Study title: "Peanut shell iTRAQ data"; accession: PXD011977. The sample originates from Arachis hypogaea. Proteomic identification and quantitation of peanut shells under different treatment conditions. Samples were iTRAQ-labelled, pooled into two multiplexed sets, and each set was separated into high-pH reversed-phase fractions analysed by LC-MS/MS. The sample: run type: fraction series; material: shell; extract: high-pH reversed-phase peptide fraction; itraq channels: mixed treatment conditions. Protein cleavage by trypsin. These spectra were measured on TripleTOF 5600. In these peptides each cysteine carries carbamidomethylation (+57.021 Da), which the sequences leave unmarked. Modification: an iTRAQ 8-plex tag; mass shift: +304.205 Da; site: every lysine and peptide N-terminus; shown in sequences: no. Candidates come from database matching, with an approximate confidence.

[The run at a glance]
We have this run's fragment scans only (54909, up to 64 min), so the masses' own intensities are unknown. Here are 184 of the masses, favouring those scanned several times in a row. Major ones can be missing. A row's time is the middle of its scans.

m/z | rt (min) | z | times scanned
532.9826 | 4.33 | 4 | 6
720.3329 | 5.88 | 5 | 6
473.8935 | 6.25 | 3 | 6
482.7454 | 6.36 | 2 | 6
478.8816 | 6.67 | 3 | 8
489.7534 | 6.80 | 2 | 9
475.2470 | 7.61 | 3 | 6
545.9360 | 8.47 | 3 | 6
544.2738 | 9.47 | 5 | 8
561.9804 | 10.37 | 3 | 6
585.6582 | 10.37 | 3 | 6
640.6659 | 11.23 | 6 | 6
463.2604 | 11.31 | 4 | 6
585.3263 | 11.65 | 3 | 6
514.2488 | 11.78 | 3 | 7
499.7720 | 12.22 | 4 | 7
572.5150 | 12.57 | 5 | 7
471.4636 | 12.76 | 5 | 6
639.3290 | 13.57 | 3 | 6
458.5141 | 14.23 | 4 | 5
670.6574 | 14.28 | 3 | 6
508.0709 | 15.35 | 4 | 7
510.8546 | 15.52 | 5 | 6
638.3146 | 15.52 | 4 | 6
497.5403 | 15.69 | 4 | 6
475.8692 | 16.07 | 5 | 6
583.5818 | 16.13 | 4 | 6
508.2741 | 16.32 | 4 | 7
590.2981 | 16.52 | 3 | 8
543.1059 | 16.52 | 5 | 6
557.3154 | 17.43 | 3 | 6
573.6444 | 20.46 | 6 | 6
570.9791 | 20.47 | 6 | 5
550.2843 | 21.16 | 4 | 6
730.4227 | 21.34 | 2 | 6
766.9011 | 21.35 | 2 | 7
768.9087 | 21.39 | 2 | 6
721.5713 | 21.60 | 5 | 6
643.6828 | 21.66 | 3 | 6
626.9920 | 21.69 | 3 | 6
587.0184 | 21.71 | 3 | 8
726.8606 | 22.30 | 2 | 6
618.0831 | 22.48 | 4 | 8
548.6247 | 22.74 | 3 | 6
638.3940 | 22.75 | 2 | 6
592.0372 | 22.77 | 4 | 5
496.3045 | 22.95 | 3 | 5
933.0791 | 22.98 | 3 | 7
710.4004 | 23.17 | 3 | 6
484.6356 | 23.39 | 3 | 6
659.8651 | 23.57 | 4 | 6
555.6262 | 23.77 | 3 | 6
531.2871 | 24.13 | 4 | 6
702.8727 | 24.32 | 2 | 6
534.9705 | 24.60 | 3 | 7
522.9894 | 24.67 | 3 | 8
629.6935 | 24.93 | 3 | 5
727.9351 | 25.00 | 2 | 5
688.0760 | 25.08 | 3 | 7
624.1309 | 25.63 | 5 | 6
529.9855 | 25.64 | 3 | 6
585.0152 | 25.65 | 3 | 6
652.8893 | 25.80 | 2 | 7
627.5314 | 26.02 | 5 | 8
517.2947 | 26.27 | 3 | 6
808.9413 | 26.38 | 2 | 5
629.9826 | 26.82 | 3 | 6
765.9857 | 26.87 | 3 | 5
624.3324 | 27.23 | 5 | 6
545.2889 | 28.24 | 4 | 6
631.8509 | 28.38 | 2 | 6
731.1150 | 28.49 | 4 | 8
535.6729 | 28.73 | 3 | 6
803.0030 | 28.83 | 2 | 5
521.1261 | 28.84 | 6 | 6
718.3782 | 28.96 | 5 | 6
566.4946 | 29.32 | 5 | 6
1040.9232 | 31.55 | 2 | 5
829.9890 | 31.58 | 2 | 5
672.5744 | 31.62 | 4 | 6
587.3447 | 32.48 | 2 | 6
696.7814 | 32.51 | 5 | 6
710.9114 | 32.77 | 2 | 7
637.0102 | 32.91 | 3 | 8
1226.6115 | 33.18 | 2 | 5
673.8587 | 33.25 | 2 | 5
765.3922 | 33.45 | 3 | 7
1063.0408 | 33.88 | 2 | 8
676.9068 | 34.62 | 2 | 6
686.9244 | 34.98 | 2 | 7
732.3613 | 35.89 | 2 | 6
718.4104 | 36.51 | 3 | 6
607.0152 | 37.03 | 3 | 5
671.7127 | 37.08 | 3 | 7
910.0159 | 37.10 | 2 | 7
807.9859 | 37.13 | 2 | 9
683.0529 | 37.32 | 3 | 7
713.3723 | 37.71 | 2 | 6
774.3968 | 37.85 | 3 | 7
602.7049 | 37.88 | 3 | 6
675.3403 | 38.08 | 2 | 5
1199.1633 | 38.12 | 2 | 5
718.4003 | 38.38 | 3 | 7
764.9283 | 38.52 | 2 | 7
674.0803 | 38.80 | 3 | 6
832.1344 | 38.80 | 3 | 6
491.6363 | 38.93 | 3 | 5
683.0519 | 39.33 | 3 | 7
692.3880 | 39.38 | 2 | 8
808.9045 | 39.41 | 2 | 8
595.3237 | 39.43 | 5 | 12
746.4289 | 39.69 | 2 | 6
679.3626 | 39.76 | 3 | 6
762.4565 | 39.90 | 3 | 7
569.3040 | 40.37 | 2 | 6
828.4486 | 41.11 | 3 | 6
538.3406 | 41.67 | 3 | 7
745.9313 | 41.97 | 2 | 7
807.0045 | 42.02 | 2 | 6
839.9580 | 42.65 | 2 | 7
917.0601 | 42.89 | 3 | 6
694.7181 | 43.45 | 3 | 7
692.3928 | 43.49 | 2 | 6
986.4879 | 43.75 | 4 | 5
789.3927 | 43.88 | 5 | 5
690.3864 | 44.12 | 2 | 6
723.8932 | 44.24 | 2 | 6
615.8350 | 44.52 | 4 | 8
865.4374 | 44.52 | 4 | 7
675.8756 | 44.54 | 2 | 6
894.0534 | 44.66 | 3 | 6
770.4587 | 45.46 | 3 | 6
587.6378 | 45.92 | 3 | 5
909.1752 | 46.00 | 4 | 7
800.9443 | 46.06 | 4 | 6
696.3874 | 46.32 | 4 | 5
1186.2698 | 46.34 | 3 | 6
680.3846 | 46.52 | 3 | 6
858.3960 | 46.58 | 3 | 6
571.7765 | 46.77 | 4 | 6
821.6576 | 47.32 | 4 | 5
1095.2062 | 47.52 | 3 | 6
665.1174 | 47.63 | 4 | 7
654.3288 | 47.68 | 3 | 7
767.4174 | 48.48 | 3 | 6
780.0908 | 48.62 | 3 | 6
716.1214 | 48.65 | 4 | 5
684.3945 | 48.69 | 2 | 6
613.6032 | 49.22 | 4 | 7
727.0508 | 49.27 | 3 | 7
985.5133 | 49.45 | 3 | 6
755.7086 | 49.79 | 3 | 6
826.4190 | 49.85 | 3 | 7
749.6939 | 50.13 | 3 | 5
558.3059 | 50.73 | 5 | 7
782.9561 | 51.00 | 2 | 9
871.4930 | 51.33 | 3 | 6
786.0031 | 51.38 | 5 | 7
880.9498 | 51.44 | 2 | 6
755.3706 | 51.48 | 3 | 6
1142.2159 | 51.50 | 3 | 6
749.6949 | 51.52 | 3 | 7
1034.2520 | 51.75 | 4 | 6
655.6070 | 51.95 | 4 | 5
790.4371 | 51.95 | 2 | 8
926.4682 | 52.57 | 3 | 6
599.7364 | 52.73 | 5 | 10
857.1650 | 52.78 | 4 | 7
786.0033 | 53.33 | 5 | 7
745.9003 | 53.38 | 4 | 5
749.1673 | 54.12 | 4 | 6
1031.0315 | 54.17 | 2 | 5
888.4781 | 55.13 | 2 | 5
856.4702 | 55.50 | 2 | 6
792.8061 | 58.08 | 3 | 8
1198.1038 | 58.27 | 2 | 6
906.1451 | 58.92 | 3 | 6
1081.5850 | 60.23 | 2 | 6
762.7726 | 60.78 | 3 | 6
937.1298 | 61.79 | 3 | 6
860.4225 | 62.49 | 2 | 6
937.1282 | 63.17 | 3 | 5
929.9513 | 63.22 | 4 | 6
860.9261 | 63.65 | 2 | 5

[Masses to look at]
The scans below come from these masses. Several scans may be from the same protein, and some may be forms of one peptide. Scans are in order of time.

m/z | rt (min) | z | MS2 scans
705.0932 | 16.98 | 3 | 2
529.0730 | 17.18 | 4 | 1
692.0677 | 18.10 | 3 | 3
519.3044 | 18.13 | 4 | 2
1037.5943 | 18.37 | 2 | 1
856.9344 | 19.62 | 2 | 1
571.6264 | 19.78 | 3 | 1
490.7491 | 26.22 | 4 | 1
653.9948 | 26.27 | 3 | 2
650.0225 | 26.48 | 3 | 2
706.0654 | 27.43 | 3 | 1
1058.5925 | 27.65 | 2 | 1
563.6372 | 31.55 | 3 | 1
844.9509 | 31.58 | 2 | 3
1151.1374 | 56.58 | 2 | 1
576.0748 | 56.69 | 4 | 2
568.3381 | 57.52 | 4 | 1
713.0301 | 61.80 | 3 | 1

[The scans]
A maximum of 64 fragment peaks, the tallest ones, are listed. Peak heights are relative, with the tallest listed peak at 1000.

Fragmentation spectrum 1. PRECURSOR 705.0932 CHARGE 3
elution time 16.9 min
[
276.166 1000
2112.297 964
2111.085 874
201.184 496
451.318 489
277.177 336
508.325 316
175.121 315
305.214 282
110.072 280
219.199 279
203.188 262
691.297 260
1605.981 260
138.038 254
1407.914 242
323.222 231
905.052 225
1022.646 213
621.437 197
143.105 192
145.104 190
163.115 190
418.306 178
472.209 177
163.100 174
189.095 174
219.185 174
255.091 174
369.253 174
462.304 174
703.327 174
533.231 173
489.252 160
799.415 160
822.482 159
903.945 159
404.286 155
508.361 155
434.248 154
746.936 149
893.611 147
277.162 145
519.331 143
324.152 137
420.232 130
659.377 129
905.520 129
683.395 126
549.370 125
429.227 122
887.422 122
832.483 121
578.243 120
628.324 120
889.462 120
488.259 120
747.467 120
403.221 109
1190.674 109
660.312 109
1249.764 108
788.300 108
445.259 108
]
Top candidate: KWVVENQIGK, probability 0.90
Labelled peaks: [(451.318, "y1"), (305.214, "cleaved tag"), (1605.981, "b8"), (1022.646, "b3"), (462.304, "b2(2+)"), (746.936, "b7(2+)")]

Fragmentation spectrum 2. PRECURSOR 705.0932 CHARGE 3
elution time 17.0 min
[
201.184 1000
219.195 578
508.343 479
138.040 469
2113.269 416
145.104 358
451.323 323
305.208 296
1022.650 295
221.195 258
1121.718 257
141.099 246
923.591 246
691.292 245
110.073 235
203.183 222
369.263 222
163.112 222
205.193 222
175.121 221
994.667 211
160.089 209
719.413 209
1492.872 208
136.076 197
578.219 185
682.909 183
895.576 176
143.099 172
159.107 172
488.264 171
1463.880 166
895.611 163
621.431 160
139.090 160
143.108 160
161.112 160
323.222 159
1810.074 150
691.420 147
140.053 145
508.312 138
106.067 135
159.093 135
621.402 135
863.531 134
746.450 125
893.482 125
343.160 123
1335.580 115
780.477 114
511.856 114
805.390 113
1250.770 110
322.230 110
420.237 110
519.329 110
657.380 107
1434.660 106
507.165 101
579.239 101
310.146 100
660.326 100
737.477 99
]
Top candidate: KWVVENQIGK, probability 0.99
Labelled peaks: [(508.343, "y2"), (451.323, "y1"), (1022.650, "b3"), (1121.718, "b4"), (923.591, "b2"), (369.263, "b1(2+)"), (994.667, "a3"), (1492.872, "b7"), (682.909, "b6(2+)"), (895.611, "a2"), (621.431, "y3"), (159.093, "Imm-W"), (863.531, "y5"), (343.160, "VEN internal"), (1250.770, "b5")]

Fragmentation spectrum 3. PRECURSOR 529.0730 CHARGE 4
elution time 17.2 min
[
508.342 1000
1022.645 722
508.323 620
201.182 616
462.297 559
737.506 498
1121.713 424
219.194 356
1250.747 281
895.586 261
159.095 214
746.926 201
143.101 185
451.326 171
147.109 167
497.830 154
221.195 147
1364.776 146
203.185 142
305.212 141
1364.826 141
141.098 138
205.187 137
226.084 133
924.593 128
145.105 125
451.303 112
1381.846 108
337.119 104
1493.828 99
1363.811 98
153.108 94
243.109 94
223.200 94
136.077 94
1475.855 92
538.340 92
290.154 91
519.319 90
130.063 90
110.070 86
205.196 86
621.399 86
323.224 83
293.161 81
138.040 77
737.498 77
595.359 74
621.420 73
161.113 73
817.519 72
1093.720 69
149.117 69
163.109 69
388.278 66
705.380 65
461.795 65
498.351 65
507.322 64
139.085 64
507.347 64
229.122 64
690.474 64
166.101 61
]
The same neutral mass as scan 1, in a different charge state and at about the same time. The peaks in common include that scan's b2(2+), b3, b7(2+) and y1.
Top candidate: KWVVENQIGK, probability 0.99
Labelled peaks: [(508.342, "y2"), (1022.645, "b3"), (462.297, "b2(2+)"), (737.506, "b1"), (1121.713, "b4"), (1250.747, "b5"), (895.586, "a2"), (159.095, "Imm-W"), (746.926, "b7(2+)"), (451.326, "y1"), (305.212, "cleaved tag"), (1364.826, "b6"), (243.109, "NQ internal"), (1475.855, "b7-NH3"), (621.420, "y3"), (1093.720, "a4")]

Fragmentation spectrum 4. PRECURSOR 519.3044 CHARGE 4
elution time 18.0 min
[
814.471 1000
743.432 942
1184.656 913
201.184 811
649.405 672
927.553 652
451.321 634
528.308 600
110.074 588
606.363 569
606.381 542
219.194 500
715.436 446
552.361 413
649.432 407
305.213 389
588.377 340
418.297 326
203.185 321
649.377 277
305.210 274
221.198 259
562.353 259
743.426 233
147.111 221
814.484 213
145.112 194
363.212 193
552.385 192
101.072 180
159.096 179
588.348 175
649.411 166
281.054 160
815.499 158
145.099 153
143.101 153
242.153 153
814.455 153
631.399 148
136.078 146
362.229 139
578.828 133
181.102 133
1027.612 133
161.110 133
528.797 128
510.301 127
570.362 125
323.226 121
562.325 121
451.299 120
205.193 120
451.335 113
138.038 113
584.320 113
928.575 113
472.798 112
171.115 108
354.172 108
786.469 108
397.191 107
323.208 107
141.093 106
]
Top candidate: ITSHALQELQPTK, probability 0.99
Labelled peaks: [(814.471, "b5"), (743.432, "b4"), (1184.656, "b8"), (927.553, "b6"), (451.321, "y1"), (528.308, "b7(2+)"), (110.074, "Imm-H"), (606.381, "b3"), (715.436, "a4"), (552.361, "y2"), (305.213, "cleaved tag"), (588.377, "b3-H2O"), (418.297, "b1"), (649.377, "b9(2+)"), (363.212, "b4-H2O(2+)"), (649.411, "y3"), (631.399, "y3-H2O"), (510.301, "y6(2+)"), (584.320, "b8-NH3(2+)")]

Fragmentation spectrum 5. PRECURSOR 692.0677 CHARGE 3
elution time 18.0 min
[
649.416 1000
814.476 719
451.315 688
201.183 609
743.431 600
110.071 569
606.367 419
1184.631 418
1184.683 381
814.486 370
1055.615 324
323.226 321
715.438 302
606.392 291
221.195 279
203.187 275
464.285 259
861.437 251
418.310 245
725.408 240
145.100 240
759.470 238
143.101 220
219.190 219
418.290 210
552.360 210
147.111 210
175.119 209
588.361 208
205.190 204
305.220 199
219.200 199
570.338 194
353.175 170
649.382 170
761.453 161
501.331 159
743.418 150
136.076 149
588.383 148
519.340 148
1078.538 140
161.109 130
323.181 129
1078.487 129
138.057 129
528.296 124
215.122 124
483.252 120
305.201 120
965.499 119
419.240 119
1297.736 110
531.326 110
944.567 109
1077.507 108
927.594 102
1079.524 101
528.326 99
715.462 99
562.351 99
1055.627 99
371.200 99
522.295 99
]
The same neutral mass as scan 4, in a different charge state and at about the same time. Recurring here: scan 4's b3, b4, b5, b8, b9(2+), y1, y2 and y3.
Top candidate: ITSHALQELQPTK, probability 0.99
Labelled peaks: [(649.416, "y3"), (814.476, "b5"), (451.315, "y1"), (743.431, "b4"), (110.071, "Imm-H"), (606.367, "b3"), (1184.631, "b8"), (1055.615, "b7"), (715.438, "a4"), (464.285, "b6(2+)"), (725.408, "b4-H2O"), (759.470, "y4-H2O"), (418.290, "b1"), (552.360, "y2"), (588.361, "b3-H2O"), (649.382, "b9(2+)"), (501.331, "b2-H2O"), (519.340, "b2"), (1297.736, "b9")]

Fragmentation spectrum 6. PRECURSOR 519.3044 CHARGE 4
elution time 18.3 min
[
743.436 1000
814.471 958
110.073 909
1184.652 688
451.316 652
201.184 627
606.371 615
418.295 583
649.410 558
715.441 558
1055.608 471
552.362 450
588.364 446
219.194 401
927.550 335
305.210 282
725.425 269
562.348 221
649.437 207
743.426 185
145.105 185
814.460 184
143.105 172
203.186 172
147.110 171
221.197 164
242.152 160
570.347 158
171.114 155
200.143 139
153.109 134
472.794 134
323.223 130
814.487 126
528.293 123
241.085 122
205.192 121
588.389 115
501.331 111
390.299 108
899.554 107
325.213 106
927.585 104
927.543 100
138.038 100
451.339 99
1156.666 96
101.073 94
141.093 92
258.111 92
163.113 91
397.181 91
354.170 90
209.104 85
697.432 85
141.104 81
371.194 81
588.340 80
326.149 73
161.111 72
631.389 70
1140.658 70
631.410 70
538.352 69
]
The same precursor as scan 4 and at about the same time. Recurring here: that scan's b3, b4, b5, b6, b8, y1, y2 and y3.
Top candidate: ITSHALQELQPTK, probability 0.99
Labelled peaks: [(743.436, "b4"), (814.471, "b5"), (110.073, "Imm-H"), (1184.652, "b8"), (451.316, "y1"), (606.371, "b3"), (418.295, "b1"), (649.410, "y3"), (715.441, "a4"), (1055.608, "b7"), (552.362, "y2"), (588.364, "b3-H2O"), (927.550, "b6"), (305.210, "cleaved tag"), (725.425, "b4-H2O"), (501.331, "b2-H2O"), (390.299, "a1"), (899.554, "a6"), (325.213, "y3(2+)"), (397.181, "TSHA internal"), (209.104, "HA internal"), (631.410, "y3-H2O")]

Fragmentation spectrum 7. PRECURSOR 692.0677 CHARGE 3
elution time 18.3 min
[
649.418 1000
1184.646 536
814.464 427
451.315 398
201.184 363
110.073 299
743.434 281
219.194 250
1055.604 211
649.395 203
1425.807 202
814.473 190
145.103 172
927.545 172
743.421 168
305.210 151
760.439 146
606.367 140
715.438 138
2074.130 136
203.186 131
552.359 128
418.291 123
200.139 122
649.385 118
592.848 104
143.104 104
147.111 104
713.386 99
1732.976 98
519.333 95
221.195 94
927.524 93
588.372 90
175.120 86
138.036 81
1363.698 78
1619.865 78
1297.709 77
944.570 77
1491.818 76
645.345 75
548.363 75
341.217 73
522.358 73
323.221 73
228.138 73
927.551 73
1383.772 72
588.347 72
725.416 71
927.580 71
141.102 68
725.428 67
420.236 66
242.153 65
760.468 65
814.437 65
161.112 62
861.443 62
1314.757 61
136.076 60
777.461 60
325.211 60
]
The same precursor as scan 5 and at about the same time. The peaks in common include that scan's b5, b7, b8, b9, b9(2+), y1, y2 and y3.
Top candidate: ITSHALQELQPTK, probability 0.99
Labelled peaks: [(649.418, "y3"), (1184.646, "b8"), (451.315, "y1"), (110.073, "Imm-H"), (743.434, "b4"), (1055.604, "b7"), (1425.807, "b10"), (814.473, "b5"), (305.210, "cleaved tag"), (760.439, "y4-NH3"), (606.367, "b3"), (715.438, "a4"), (552.359, "y2"), (418.291, "b1"), (649.385, "b9(2+)"), (713.386, "b10(2+)"), (519.333, "b2"), (588.372, "b3-H2O"), (1297.709, "b9"), (927.551, "b6"), (725.428, "b4-H2O"), (1314.757, "y9-NH3"), (777.461, "y4"), (325.211, "y3(2+)")]

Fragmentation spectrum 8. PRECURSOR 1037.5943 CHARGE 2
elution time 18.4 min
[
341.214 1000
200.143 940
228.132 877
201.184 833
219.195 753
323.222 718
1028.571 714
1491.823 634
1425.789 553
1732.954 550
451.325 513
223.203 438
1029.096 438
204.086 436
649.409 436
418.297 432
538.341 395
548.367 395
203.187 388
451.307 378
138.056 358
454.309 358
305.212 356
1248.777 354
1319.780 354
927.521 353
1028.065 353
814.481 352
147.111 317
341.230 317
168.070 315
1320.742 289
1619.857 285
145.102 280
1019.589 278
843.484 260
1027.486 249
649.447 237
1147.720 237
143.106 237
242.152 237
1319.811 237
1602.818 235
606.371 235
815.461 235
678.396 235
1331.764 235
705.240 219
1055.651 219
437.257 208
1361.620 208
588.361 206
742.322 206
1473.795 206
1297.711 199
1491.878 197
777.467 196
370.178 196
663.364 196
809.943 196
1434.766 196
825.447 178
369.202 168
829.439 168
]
The same neutral mass as scan 5, at another charge and at about the same time. Recurring here: that scan's b1, b3, b5, b9, y1 and y3.
Top candidate: ITSHALQELQPTK, probability 0.98
Labelled peaks: [(1425.789, "b10"), (451.325, "y1"), (1029.096, "precursor-NH3(2+)"), (649.409, "y3"), (418.297, "b1"), (305.212, "cleaved tag"), (814.481, "b5"), (1019.589, "y6"), (606.371, "b3"), (1331.764, "y9"), (588.361, "b3-H2O"), (1297.711, "b9"), (777.467, "y4")]

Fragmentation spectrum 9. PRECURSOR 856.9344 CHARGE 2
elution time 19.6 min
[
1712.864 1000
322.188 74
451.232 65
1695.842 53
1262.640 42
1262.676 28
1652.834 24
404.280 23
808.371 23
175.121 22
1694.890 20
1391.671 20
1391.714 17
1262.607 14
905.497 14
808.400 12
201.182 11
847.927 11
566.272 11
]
Top candidate: VTERDLEDEFR, probability 0.99
Labelled peaks: [(1712.864, "precursor"), (322.188, "y2"), (451.232, "y3"), (1262.640, "b8"), (404.280, "b1"), (808.371, "y6"), (175.121, "y1"), (1391.714, "b9"), (905.497, "b5"), (847.927, "precursor-H2O(2+)")]

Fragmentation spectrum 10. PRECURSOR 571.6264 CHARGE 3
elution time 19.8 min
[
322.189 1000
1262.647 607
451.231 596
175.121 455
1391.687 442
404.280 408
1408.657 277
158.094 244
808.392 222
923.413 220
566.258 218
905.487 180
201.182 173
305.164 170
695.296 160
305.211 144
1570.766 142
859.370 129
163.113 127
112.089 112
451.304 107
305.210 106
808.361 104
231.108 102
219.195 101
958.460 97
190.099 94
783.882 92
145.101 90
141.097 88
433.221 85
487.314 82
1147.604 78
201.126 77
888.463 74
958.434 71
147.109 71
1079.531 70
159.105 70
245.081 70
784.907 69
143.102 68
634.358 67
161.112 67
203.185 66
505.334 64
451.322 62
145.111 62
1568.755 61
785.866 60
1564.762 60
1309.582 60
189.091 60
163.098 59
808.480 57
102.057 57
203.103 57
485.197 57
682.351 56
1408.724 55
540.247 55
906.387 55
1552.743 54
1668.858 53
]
The same neutral mass as scan 9, at another charge and at about the same time. Recurring here: that scan's b1, b5, b8, b9, y1, y2 and y3.
Top candidate: VTERDLEDEFR, probability 0.99
Labelled peaks: [(322.189, "y2"), (1262.647, "b8"), (451.231, "y3"), (175.121, "y1"), (1391.687, "b9"), (404.280, "b1"), (158.094, "y1-NH3"), (808.392, "y6"), (923.413, "y7"), (566.258, "y4"), (905.487, "b5"), (305.164, "y2-NH3"), (695.296, "y5"), (305.211, "cleaved tag"), (112.089, "Imm-R-NH3"), (433.221, "y3-H2O"), (487.314, "b2-H2O"), (1147.604, "b7"), (888.463, "b5-NH3"), (1079.531, "y8"), (505.334, "b2"), (1309.582, "y10"), (906.387, "y7-NH3")]

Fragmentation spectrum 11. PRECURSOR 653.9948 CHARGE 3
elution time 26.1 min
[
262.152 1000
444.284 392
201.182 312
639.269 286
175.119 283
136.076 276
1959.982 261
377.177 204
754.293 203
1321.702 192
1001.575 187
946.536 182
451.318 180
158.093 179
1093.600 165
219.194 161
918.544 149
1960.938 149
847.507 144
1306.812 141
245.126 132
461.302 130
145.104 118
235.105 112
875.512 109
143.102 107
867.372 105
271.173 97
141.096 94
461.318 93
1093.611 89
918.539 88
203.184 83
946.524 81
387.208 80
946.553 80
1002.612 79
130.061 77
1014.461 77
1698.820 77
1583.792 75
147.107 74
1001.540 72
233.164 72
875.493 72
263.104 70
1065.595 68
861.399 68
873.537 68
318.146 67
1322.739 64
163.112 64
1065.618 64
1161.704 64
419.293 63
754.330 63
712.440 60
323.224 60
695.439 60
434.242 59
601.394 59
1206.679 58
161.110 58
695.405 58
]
Top candidate: RPPGYAFIDFDDSR, probability 0.99
Labelled peaks: [(262.152, "y2"), (639.269, "y5"), (175.119, "y1"), (136.076, "Imm-Y"), (1959.982, "precursor"), (377.177, "y3"), (754.293, "y6"), (1321.702, "b9"), (946.536, "b6"), (158.093, "y1-NH3"), (918.544, "a6"), (847.507, "a5"), (245.126, "y2-NH3"), (235.105, "YA internal"), (875.512, "b5"), (867.372, "y7"), (271.173, "b2-NH3(2+)"), (461.318, "b1"), (1093.611, "b7"), (1014.461, "y8"), (1698.820, "b12"), (1583.792, "b11"), (263.104, "DF internal"), (318.146, "PGY internal"), (712.440, "b4"), (1206.679, "b8"), (695.405, "b4-NH3")]

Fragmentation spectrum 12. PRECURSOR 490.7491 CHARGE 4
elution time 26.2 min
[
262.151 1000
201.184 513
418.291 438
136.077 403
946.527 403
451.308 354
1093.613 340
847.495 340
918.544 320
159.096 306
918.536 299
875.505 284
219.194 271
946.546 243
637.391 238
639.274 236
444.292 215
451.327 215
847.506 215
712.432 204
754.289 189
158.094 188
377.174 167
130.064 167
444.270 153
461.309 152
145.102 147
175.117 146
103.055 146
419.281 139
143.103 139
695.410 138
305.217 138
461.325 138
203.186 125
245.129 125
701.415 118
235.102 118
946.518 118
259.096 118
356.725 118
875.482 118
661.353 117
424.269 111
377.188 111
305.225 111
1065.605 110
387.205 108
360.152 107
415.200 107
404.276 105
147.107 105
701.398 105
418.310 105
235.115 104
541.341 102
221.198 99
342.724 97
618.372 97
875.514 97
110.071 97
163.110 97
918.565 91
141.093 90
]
The same neutral mass as scan 11, in a different charge state and at about the same time. The peaks in common include scan 11's b5, b6, b7, y1, y2, y3, y5 and y6.
Top candidate: RPPGYAFIDFDDSR, probability 0.99
Labelled peaks: [(262.151, "y2"), (136.077, "Imm-Y"), (1093.613, "b7"), (918.544, "a6"), (875.505, "b5"), (946.546, "b6"), (639.274, "y5"), (847.506, "a5"), (712.432, "b4"), (754.289, "y6"), (158.094, "y1-NH3"), (377.174, "y3"), (461.309, "b1"), (175.117, "y1"), (695.410, "b4-NH3"), (245.129, "y2-NH3"), (356.725, "b4(2+)"), (661.353, "b9(2+)"), (1065.605, "a7"), (360.152, "y3-NH3"), (541.341, "b2-NH3")]

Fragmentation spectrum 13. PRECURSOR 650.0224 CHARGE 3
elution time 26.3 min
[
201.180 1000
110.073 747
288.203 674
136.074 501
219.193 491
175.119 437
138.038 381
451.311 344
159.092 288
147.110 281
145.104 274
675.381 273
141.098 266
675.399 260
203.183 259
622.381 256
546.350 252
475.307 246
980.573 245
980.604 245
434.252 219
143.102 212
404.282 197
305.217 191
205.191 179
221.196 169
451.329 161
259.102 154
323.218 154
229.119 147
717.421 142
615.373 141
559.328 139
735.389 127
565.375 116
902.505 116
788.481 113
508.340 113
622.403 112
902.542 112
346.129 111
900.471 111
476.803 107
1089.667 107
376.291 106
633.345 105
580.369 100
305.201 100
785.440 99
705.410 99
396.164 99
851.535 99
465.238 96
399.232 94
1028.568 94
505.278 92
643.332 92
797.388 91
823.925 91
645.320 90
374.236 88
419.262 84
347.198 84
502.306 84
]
Top candidate: VAAEIGGFGGYGGGK, probability 0.99
Labelled peaks: [(136.074, "Imm-Y"), (451.311, "y1"), (675.399, "b4"), (622.381, "y4"), (546.350, "b3"), (404.282, "b1"), (788.481, "b5"), (508.340, "y2"), (902.542, "b7"), (376.291, "a1"), (785.440, "y5")]

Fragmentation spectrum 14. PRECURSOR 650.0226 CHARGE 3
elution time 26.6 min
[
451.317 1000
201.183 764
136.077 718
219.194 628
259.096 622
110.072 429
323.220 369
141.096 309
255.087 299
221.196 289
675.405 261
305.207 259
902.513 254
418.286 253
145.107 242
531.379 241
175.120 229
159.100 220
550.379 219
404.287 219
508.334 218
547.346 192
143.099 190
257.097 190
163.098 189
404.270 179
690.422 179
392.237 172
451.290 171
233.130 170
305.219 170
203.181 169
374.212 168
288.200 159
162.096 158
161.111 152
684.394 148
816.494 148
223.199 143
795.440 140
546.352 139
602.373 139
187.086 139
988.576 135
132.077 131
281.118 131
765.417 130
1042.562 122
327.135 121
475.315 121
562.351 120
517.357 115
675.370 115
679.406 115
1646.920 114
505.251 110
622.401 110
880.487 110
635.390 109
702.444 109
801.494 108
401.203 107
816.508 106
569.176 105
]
Same precursor as scan 13 and at about the same time. Shared peaks include scan 13's b1, b3, b4, y1 and y2.
Top candidate: VAAEIGGFGGYGGGK, probability 0.99
Labelled peaks: [(451.317, "y1"), (136.077, "Imm-Y"), (675.405, "b4"), (902.513, "b7"), (404.287, "b1"), (508.334, "y2"), (547.346, "y3-H2O"), (546.352, "b3"), (475.315, "b2")]

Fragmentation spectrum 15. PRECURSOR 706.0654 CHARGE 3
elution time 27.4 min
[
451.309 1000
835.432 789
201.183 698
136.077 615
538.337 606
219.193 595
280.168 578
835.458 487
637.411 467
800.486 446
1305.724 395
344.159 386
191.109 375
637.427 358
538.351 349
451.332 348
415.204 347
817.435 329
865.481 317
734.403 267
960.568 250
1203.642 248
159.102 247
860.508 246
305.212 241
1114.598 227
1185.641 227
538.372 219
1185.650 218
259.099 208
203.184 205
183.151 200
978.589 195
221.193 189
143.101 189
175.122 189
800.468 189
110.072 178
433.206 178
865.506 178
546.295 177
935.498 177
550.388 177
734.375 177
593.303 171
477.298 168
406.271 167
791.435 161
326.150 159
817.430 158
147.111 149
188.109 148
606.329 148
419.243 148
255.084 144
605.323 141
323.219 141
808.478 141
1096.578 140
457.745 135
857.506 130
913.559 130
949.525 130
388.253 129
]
Top candidate: TAEQTPLSALYVSK, probability 0.99
Labelled peaks: [(451.309, "y1"), (136.077, "Imm-Y"), (835.458, "b5"), (637.411, "y3"), (800.486, "y4"), (538.351, "y2"), (817.435, "b5-H2O"), (734.403, "b4"), (1203.642, "b9"), (305.212, "cleaved tag"), (1114.598, "b8-H2O"), (1185.641, "b9-H2O"), (477.298, "b2"), (606.329, "b3"), (913.559, "y5")]

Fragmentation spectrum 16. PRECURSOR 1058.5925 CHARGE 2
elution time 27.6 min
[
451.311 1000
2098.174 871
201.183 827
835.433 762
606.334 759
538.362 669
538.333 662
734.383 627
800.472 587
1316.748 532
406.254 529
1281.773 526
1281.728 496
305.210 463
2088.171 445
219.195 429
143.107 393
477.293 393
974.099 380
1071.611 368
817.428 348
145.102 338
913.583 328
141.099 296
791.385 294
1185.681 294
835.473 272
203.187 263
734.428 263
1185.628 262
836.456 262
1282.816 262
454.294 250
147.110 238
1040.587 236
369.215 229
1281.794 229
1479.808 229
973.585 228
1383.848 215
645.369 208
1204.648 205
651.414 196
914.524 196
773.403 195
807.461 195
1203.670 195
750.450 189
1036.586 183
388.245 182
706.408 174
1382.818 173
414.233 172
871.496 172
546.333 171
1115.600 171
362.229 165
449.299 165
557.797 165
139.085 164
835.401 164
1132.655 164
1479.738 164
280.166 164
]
The same neutral mass as scan 15, at another charge and at about the same time. Shared peaks include scan 15's b2, b3, y1 and y4.
Top candidate: TAEQTPLSALYVSK, probability 0.99
Labelled peaks: [(451.311, "y1"), (835.433, "b5"), (606.334, "b3"), (734.383, "b4"), (800.472, "y4"), (1316.748, "b10"), (406.254, "b1"), (1281.773, "y9"), (305.210, "cleaved tag"), (477.293, "b2"), (1071.611, "y7"), (817.428, "b5-H2O"), (913.583, "y5"), (1185.628, "b9-H2O"), (1479.808, "b11"), (1203.670, "b9"), (1382.818, "y10"), (1115.600, "b8-NH3"), (449.299, "a2")]

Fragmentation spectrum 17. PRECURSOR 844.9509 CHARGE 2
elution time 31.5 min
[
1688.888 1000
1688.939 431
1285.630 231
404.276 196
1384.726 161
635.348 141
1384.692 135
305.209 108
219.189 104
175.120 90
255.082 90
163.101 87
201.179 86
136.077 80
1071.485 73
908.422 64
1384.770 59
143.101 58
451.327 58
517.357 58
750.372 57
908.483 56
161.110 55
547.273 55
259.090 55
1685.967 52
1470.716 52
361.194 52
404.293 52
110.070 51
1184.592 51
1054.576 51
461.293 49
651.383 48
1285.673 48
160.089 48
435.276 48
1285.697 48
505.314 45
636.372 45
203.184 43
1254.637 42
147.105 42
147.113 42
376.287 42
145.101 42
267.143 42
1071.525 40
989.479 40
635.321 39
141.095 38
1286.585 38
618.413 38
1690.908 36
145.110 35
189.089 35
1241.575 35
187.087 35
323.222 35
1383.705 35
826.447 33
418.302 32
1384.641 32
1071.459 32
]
Top candidate: VTLYGTDAEIFR, probability 0.99
Labelled peaks: [(1285.630, "y11"), (404.276, "b1"), (635.348, "y5"), (305.209, "cleaved tag"), (175.120, "y1"), (136.077, "Imm-Y"), (750.372, "y6"), (1184.592, "y10"), (1054.576, "b7"), (435.276, "y3"), (1254.637, "b9"), (376.287, "a1"), (1071.525, "y9"), (618.413, "b3")]

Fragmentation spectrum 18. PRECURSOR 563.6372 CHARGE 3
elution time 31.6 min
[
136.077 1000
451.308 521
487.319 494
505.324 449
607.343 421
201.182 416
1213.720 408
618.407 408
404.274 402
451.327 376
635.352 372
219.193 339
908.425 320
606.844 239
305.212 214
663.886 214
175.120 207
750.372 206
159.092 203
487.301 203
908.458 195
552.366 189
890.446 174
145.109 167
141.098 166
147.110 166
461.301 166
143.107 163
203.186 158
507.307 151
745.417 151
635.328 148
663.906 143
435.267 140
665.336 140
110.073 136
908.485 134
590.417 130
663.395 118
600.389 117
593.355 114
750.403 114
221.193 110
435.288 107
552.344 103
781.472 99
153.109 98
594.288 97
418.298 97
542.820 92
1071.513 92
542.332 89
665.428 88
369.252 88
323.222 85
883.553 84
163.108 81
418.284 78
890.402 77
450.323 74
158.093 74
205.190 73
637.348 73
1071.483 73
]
The same neutral mass as scan 17, at another charge and at about the same time. The peaks in common include scan 17's b1, b3, y1, y3, y5, y6 and y9.
Top candidate: VTLYGTDAEIFR, probability 0.99
Labelled peaks: [(136.077, "Imm-Y"), (487.319, "b2-H2O"), (505.324, "b2"), (618.407, "b3"), (404.274, "b1"), (635.352, "y5"), (305.212, "cleaved tag"), (175.120, "y1"), (750.372, "y6"), (908.458, "y8"), (890.446, "y8-H2O"), (435.267, "y3"), (590.417, "a3"), (600.389, "b3-H2O"), (781.472, "b4"), (1071.513, "y9"), (158.093, "y1-NH3")]

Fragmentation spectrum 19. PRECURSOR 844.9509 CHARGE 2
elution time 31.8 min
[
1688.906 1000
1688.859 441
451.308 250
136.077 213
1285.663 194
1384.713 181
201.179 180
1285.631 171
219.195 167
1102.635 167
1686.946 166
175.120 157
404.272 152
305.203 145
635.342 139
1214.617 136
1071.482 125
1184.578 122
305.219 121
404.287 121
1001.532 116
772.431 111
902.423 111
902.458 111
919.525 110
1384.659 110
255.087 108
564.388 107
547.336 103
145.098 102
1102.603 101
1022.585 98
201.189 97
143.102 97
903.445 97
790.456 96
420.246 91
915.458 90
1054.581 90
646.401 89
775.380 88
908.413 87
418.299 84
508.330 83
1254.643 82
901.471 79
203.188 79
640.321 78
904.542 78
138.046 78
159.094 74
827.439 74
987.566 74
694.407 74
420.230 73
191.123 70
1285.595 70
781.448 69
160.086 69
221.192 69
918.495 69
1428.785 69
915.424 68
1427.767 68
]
Same precursor as scan 17 and at about the same time. The peaks in common include that scan's b7, b9, y1, y5, y10 and y11.
Top candidate: VTLYGTDAEIFR, probability 0.90
Labelled peaks: [(1688.906, "precursor"), (136.077, "Imm-Y"), (1285.631, "y11"), (175.120, "y1"), (635.342, "y5"), (1071.482, "y9"), (1184.578, "y10"), (404.287, "b1"), (1054.581, "b7"), (1254.643, "b9")]

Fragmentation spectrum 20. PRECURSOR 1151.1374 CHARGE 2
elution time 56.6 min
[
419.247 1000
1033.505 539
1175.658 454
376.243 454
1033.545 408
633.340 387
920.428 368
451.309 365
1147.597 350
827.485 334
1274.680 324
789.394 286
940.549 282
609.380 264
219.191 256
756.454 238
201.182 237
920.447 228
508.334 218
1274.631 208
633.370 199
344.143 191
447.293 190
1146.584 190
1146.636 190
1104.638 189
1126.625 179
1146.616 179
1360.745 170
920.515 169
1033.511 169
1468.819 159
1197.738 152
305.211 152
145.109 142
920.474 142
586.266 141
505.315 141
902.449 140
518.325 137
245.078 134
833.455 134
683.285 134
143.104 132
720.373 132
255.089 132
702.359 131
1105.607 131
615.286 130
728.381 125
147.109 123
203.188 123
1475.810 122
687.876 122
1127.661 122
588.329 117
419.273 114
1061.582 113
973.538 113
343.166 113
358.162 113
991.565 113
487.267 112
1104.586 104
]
Top candidate: AAADSLSALAWIAFTGK, probability 0.99
Labelled peaks: [(1175.658, "b10"), (376.243, "b1"), (633.340, "b4"), (451.309, "y1"), (827.485, "y5"), (940.549, "y6"), (609.380, "y3"), (756.454, "y4"), (508.334, "y2"), (447.293, "b2"), (1104.638, "b9"), (1126.625, "y7"), (920.515, "b7"), (1468.819, "y11"), (305.211, "cleaved tag"), (518.325, "b3"), (833.455, "b6"), (720.373, "b5"), (702.359, "b5-H2O"), (973.538, "b8-H2O")]

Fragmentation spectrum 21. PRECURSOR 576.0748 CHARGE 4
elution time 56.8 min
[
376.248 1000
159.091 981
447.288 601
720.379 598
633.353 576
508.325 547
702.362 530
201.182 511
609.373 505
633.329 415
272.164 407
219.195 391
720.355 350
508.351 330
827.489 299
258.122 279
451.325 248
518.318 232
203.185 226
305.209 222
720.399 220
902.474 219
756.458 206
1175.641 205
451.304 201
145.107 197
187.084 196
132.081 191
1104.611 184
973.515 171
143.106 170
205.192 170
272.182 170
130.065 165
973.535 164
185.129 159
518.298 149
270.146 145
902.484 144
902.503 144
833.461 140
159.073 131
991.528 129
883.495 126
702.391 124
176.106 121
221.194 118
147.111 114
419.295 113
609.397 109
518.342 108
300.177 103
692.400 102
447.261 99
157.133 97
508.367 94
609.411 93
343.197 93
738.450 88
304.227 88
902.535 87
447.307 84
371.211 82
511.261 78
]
The same neutral mass as scan 20, in a different charge state and at about the same time. Recurring here: that scan's b2, b3, b4, b5, b6, b10, y4 and y5.
Top candidate: AAADSLSALAWIAFTGK, probability 0.99
Labelled peaks: [(376.248, "b1"), (159.091, "Imm-W"), (447.288, "b2"), (720.379, "b5"), (633.353, "b4"), (702.362, "b5-H2O"), (827.489, "y5"), (258.122, "AW internal"), (451.325, "y1"), (518.318, "b3"), (305.209, "cleaved tag"), (756.458, "y4"), (1175.641, "b10"), (1104.611, "b9"), (973.535, "b8-H2O"), (185.129, "AL internal"), (902.484, "b7-H2O"), (833.461, "b6"), (991.528, "b8"), (883.495, "y14-H2O(2+)"), (419.295, "a2"), (609.397, "y3"), (157.133, "AL-CO internal"), (343.197, "SALA internal"), (738.450, "y4-H2O")]

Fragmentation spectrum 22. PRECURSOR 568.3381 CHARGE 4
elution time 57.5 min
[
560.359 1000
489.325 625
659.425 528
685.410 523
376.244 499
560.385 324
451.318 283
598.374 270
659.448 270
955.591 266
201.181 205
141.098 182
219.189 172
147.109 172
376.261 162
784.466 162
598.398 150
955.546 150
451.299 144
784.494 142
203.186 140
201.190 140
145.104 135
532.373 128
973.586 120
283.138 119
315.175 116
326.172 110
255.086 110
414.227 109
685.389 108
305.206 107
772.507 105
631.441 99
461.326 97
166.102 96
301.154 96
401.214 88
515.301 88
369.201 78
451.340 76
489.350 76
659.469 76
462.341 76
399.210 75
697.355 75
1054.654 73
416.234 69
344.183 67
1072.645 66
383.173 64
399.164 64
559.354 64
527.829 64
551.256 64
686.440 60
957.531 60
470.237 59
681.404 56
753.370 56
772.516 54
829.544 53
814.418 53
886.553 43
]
Top candidate: ALAVLGGSVIETAVSFK, probability 0.99
Labelled peaks: [(560.359, "b3"), (489.325, "b2"), (685.410, "y3"), (376.244, "b1"), (451.318, "y1"), (659.448, "b4"), (955.591, "b8-H2O"), (598.398, "y2"), (784.494, "y4"), (532.373, "a3"), (973.586, "b8"), (631.441, "a4"), (461.326, "a2"), (1054.654, "b9-H2O"), (1072.645, "b9"), (772.516, "b5"), (829.544, "b6"), (886.553, "b7")]

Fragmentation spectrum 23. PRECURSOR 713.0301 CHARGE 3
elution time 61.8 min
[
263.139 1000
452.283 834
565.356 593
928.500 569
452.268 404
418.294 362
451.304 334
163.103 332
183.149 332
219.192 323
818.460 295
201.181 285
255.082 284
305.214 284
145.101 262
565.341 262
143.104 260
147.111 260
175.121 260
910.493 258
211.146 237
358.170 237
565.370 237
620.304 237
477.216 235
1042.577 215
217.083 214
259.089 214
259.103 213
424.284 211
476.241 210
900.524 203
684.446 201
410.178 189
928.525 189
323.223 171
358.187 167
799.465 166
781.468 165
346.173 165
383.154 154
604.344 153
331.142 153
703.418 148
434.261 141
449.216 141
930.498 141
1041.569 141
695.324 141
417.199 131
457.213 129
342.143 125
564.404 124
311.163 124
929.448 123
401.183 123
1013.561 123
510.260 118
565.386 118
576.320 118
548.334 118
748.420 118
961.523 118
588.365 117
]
Top candidate: FIFSEISQNFPIM(ox)PF, probability 0.95
Labelled peaks: [(263.139, "y2"), (452.283, "b1"), (928.500, "b5"), (305.214, "cleaved tag"), (910.493, "b5-H2O"), (565.370, "b2"), (620.304, "y5"), (424.284, "a1"), (684.446, "a3"), (410.178, "y3"), (799.465, "b4"), (781.468, "b4-H2O"), (417.199, "SEIS internal")]

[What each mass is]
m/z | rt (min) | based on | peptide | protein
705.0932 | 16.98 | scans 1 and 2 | KWVVENQIGK | Adenylyl cyclase-associated protein (A0A445CE54)
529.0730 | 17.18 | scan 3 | KWVVENQIGK | Adenylyl cyclase-associated protein (A0A445CE54)
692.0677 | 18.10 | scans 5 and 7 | ITSHALQELQPTK | ERBB-3 BINDING PROTEIN 1 (A0A445AKL9)
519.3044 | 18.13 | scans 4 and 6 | ITSHALQELQPTK | ERBB-3 BINDING PROTEIN 1 (A0A445AKL9)
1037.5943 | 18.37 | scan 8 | ITSHALQELQPTK | ERBB-3 BINDING PROTEIN 1 (A0A445AKL9)
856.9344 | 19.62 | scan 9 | VTERDLEDEFR | Serine/arginine-rich splicing factor (A0A444YUG4)
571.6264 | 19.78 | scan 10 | VTERDLEDEFR | Serine/arginine-rich splicing factor (A0A444YUG4)
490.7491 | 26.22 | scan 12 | RPPGYAFIDFDDSR | Serine/arginine-rich splicing factor (A0A444YUG4)
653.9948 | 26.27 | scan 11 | RPPGYAFIDFDDSR | Serine/arginine-rich splicing factor (A0A444YUG4)
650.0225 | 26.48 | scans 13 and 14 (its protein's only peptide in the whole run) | VAAEIGGFGGYGGGK | Uncharacterized protein (A0A444XFZ3) (rests on one peptide)
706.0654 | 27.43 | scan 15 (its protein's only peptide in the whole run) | TAEQTPLSALYVSK | aldehyde dehydrogenase (NAD(+)) (A0A445D0R5) (rests on one peptide)
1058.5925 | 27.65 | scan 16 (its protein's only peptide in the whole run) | TAEQTPLSALYVSK | aldehyde dehydrogenase (NAD(+)) (A0A445D0R5) (rests on one peptide)
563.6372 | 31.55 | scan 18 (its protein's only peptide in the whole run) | VTLYGTDAEIFR | DNA repair RAD52-like protein (A0A445E1Q3) (rests on one peptide)
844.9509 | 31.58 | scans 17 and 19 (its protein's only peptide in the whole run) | VTLYGTDAEIFR | DNA repair RAD52-like protein (A0A445E1Q3) (rests on one peptide)
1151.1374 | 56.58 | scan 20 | AAADSLSALAWIAFTGK | Adenylyl cyclase-associated protein (A0A445CE54)
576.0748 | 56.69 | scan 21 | AAADSLSALAWIAFTGK | Adenylyl cyclase-associated protein (A0A445CE54)
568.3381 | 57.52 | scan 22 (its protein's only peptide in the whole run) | ALAVLGGSVIETAVSFK | RNase III domain-containing protein (A0A445EQ59) (rests on one peptide)
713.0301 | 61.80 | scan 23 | FIFSEISQNFPIM(ox)PF | ERBB-3 BINDING PROTEIN 1 (A0A445AKL9)

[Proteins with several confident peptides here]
- Scans 1, 2, 3, 20 and 21: 2 peptides of Adenylyl cyclase-associated protein (Ahy_A07g035569, A0A445CE54). These scans cover residues 133-149 and 320-329 of its 470 residues.
- Scans 4, 5, 6, 7, 8 and 23: 2 peptides of ERBB-3 BINDING PROTEIN 1 (Ahy_A02g006661, A0A445AKL9). These scans cover residues 261-275 and 329-341 of its 390 residues.
- Scans 9, 10, 11 and 12: 2 peptides of Serine/arginine-rich splicing factor (Ahy_B06g085423, A0A444YUG4). These scans cover residues 13-23 and 36-49 of its 229 residues.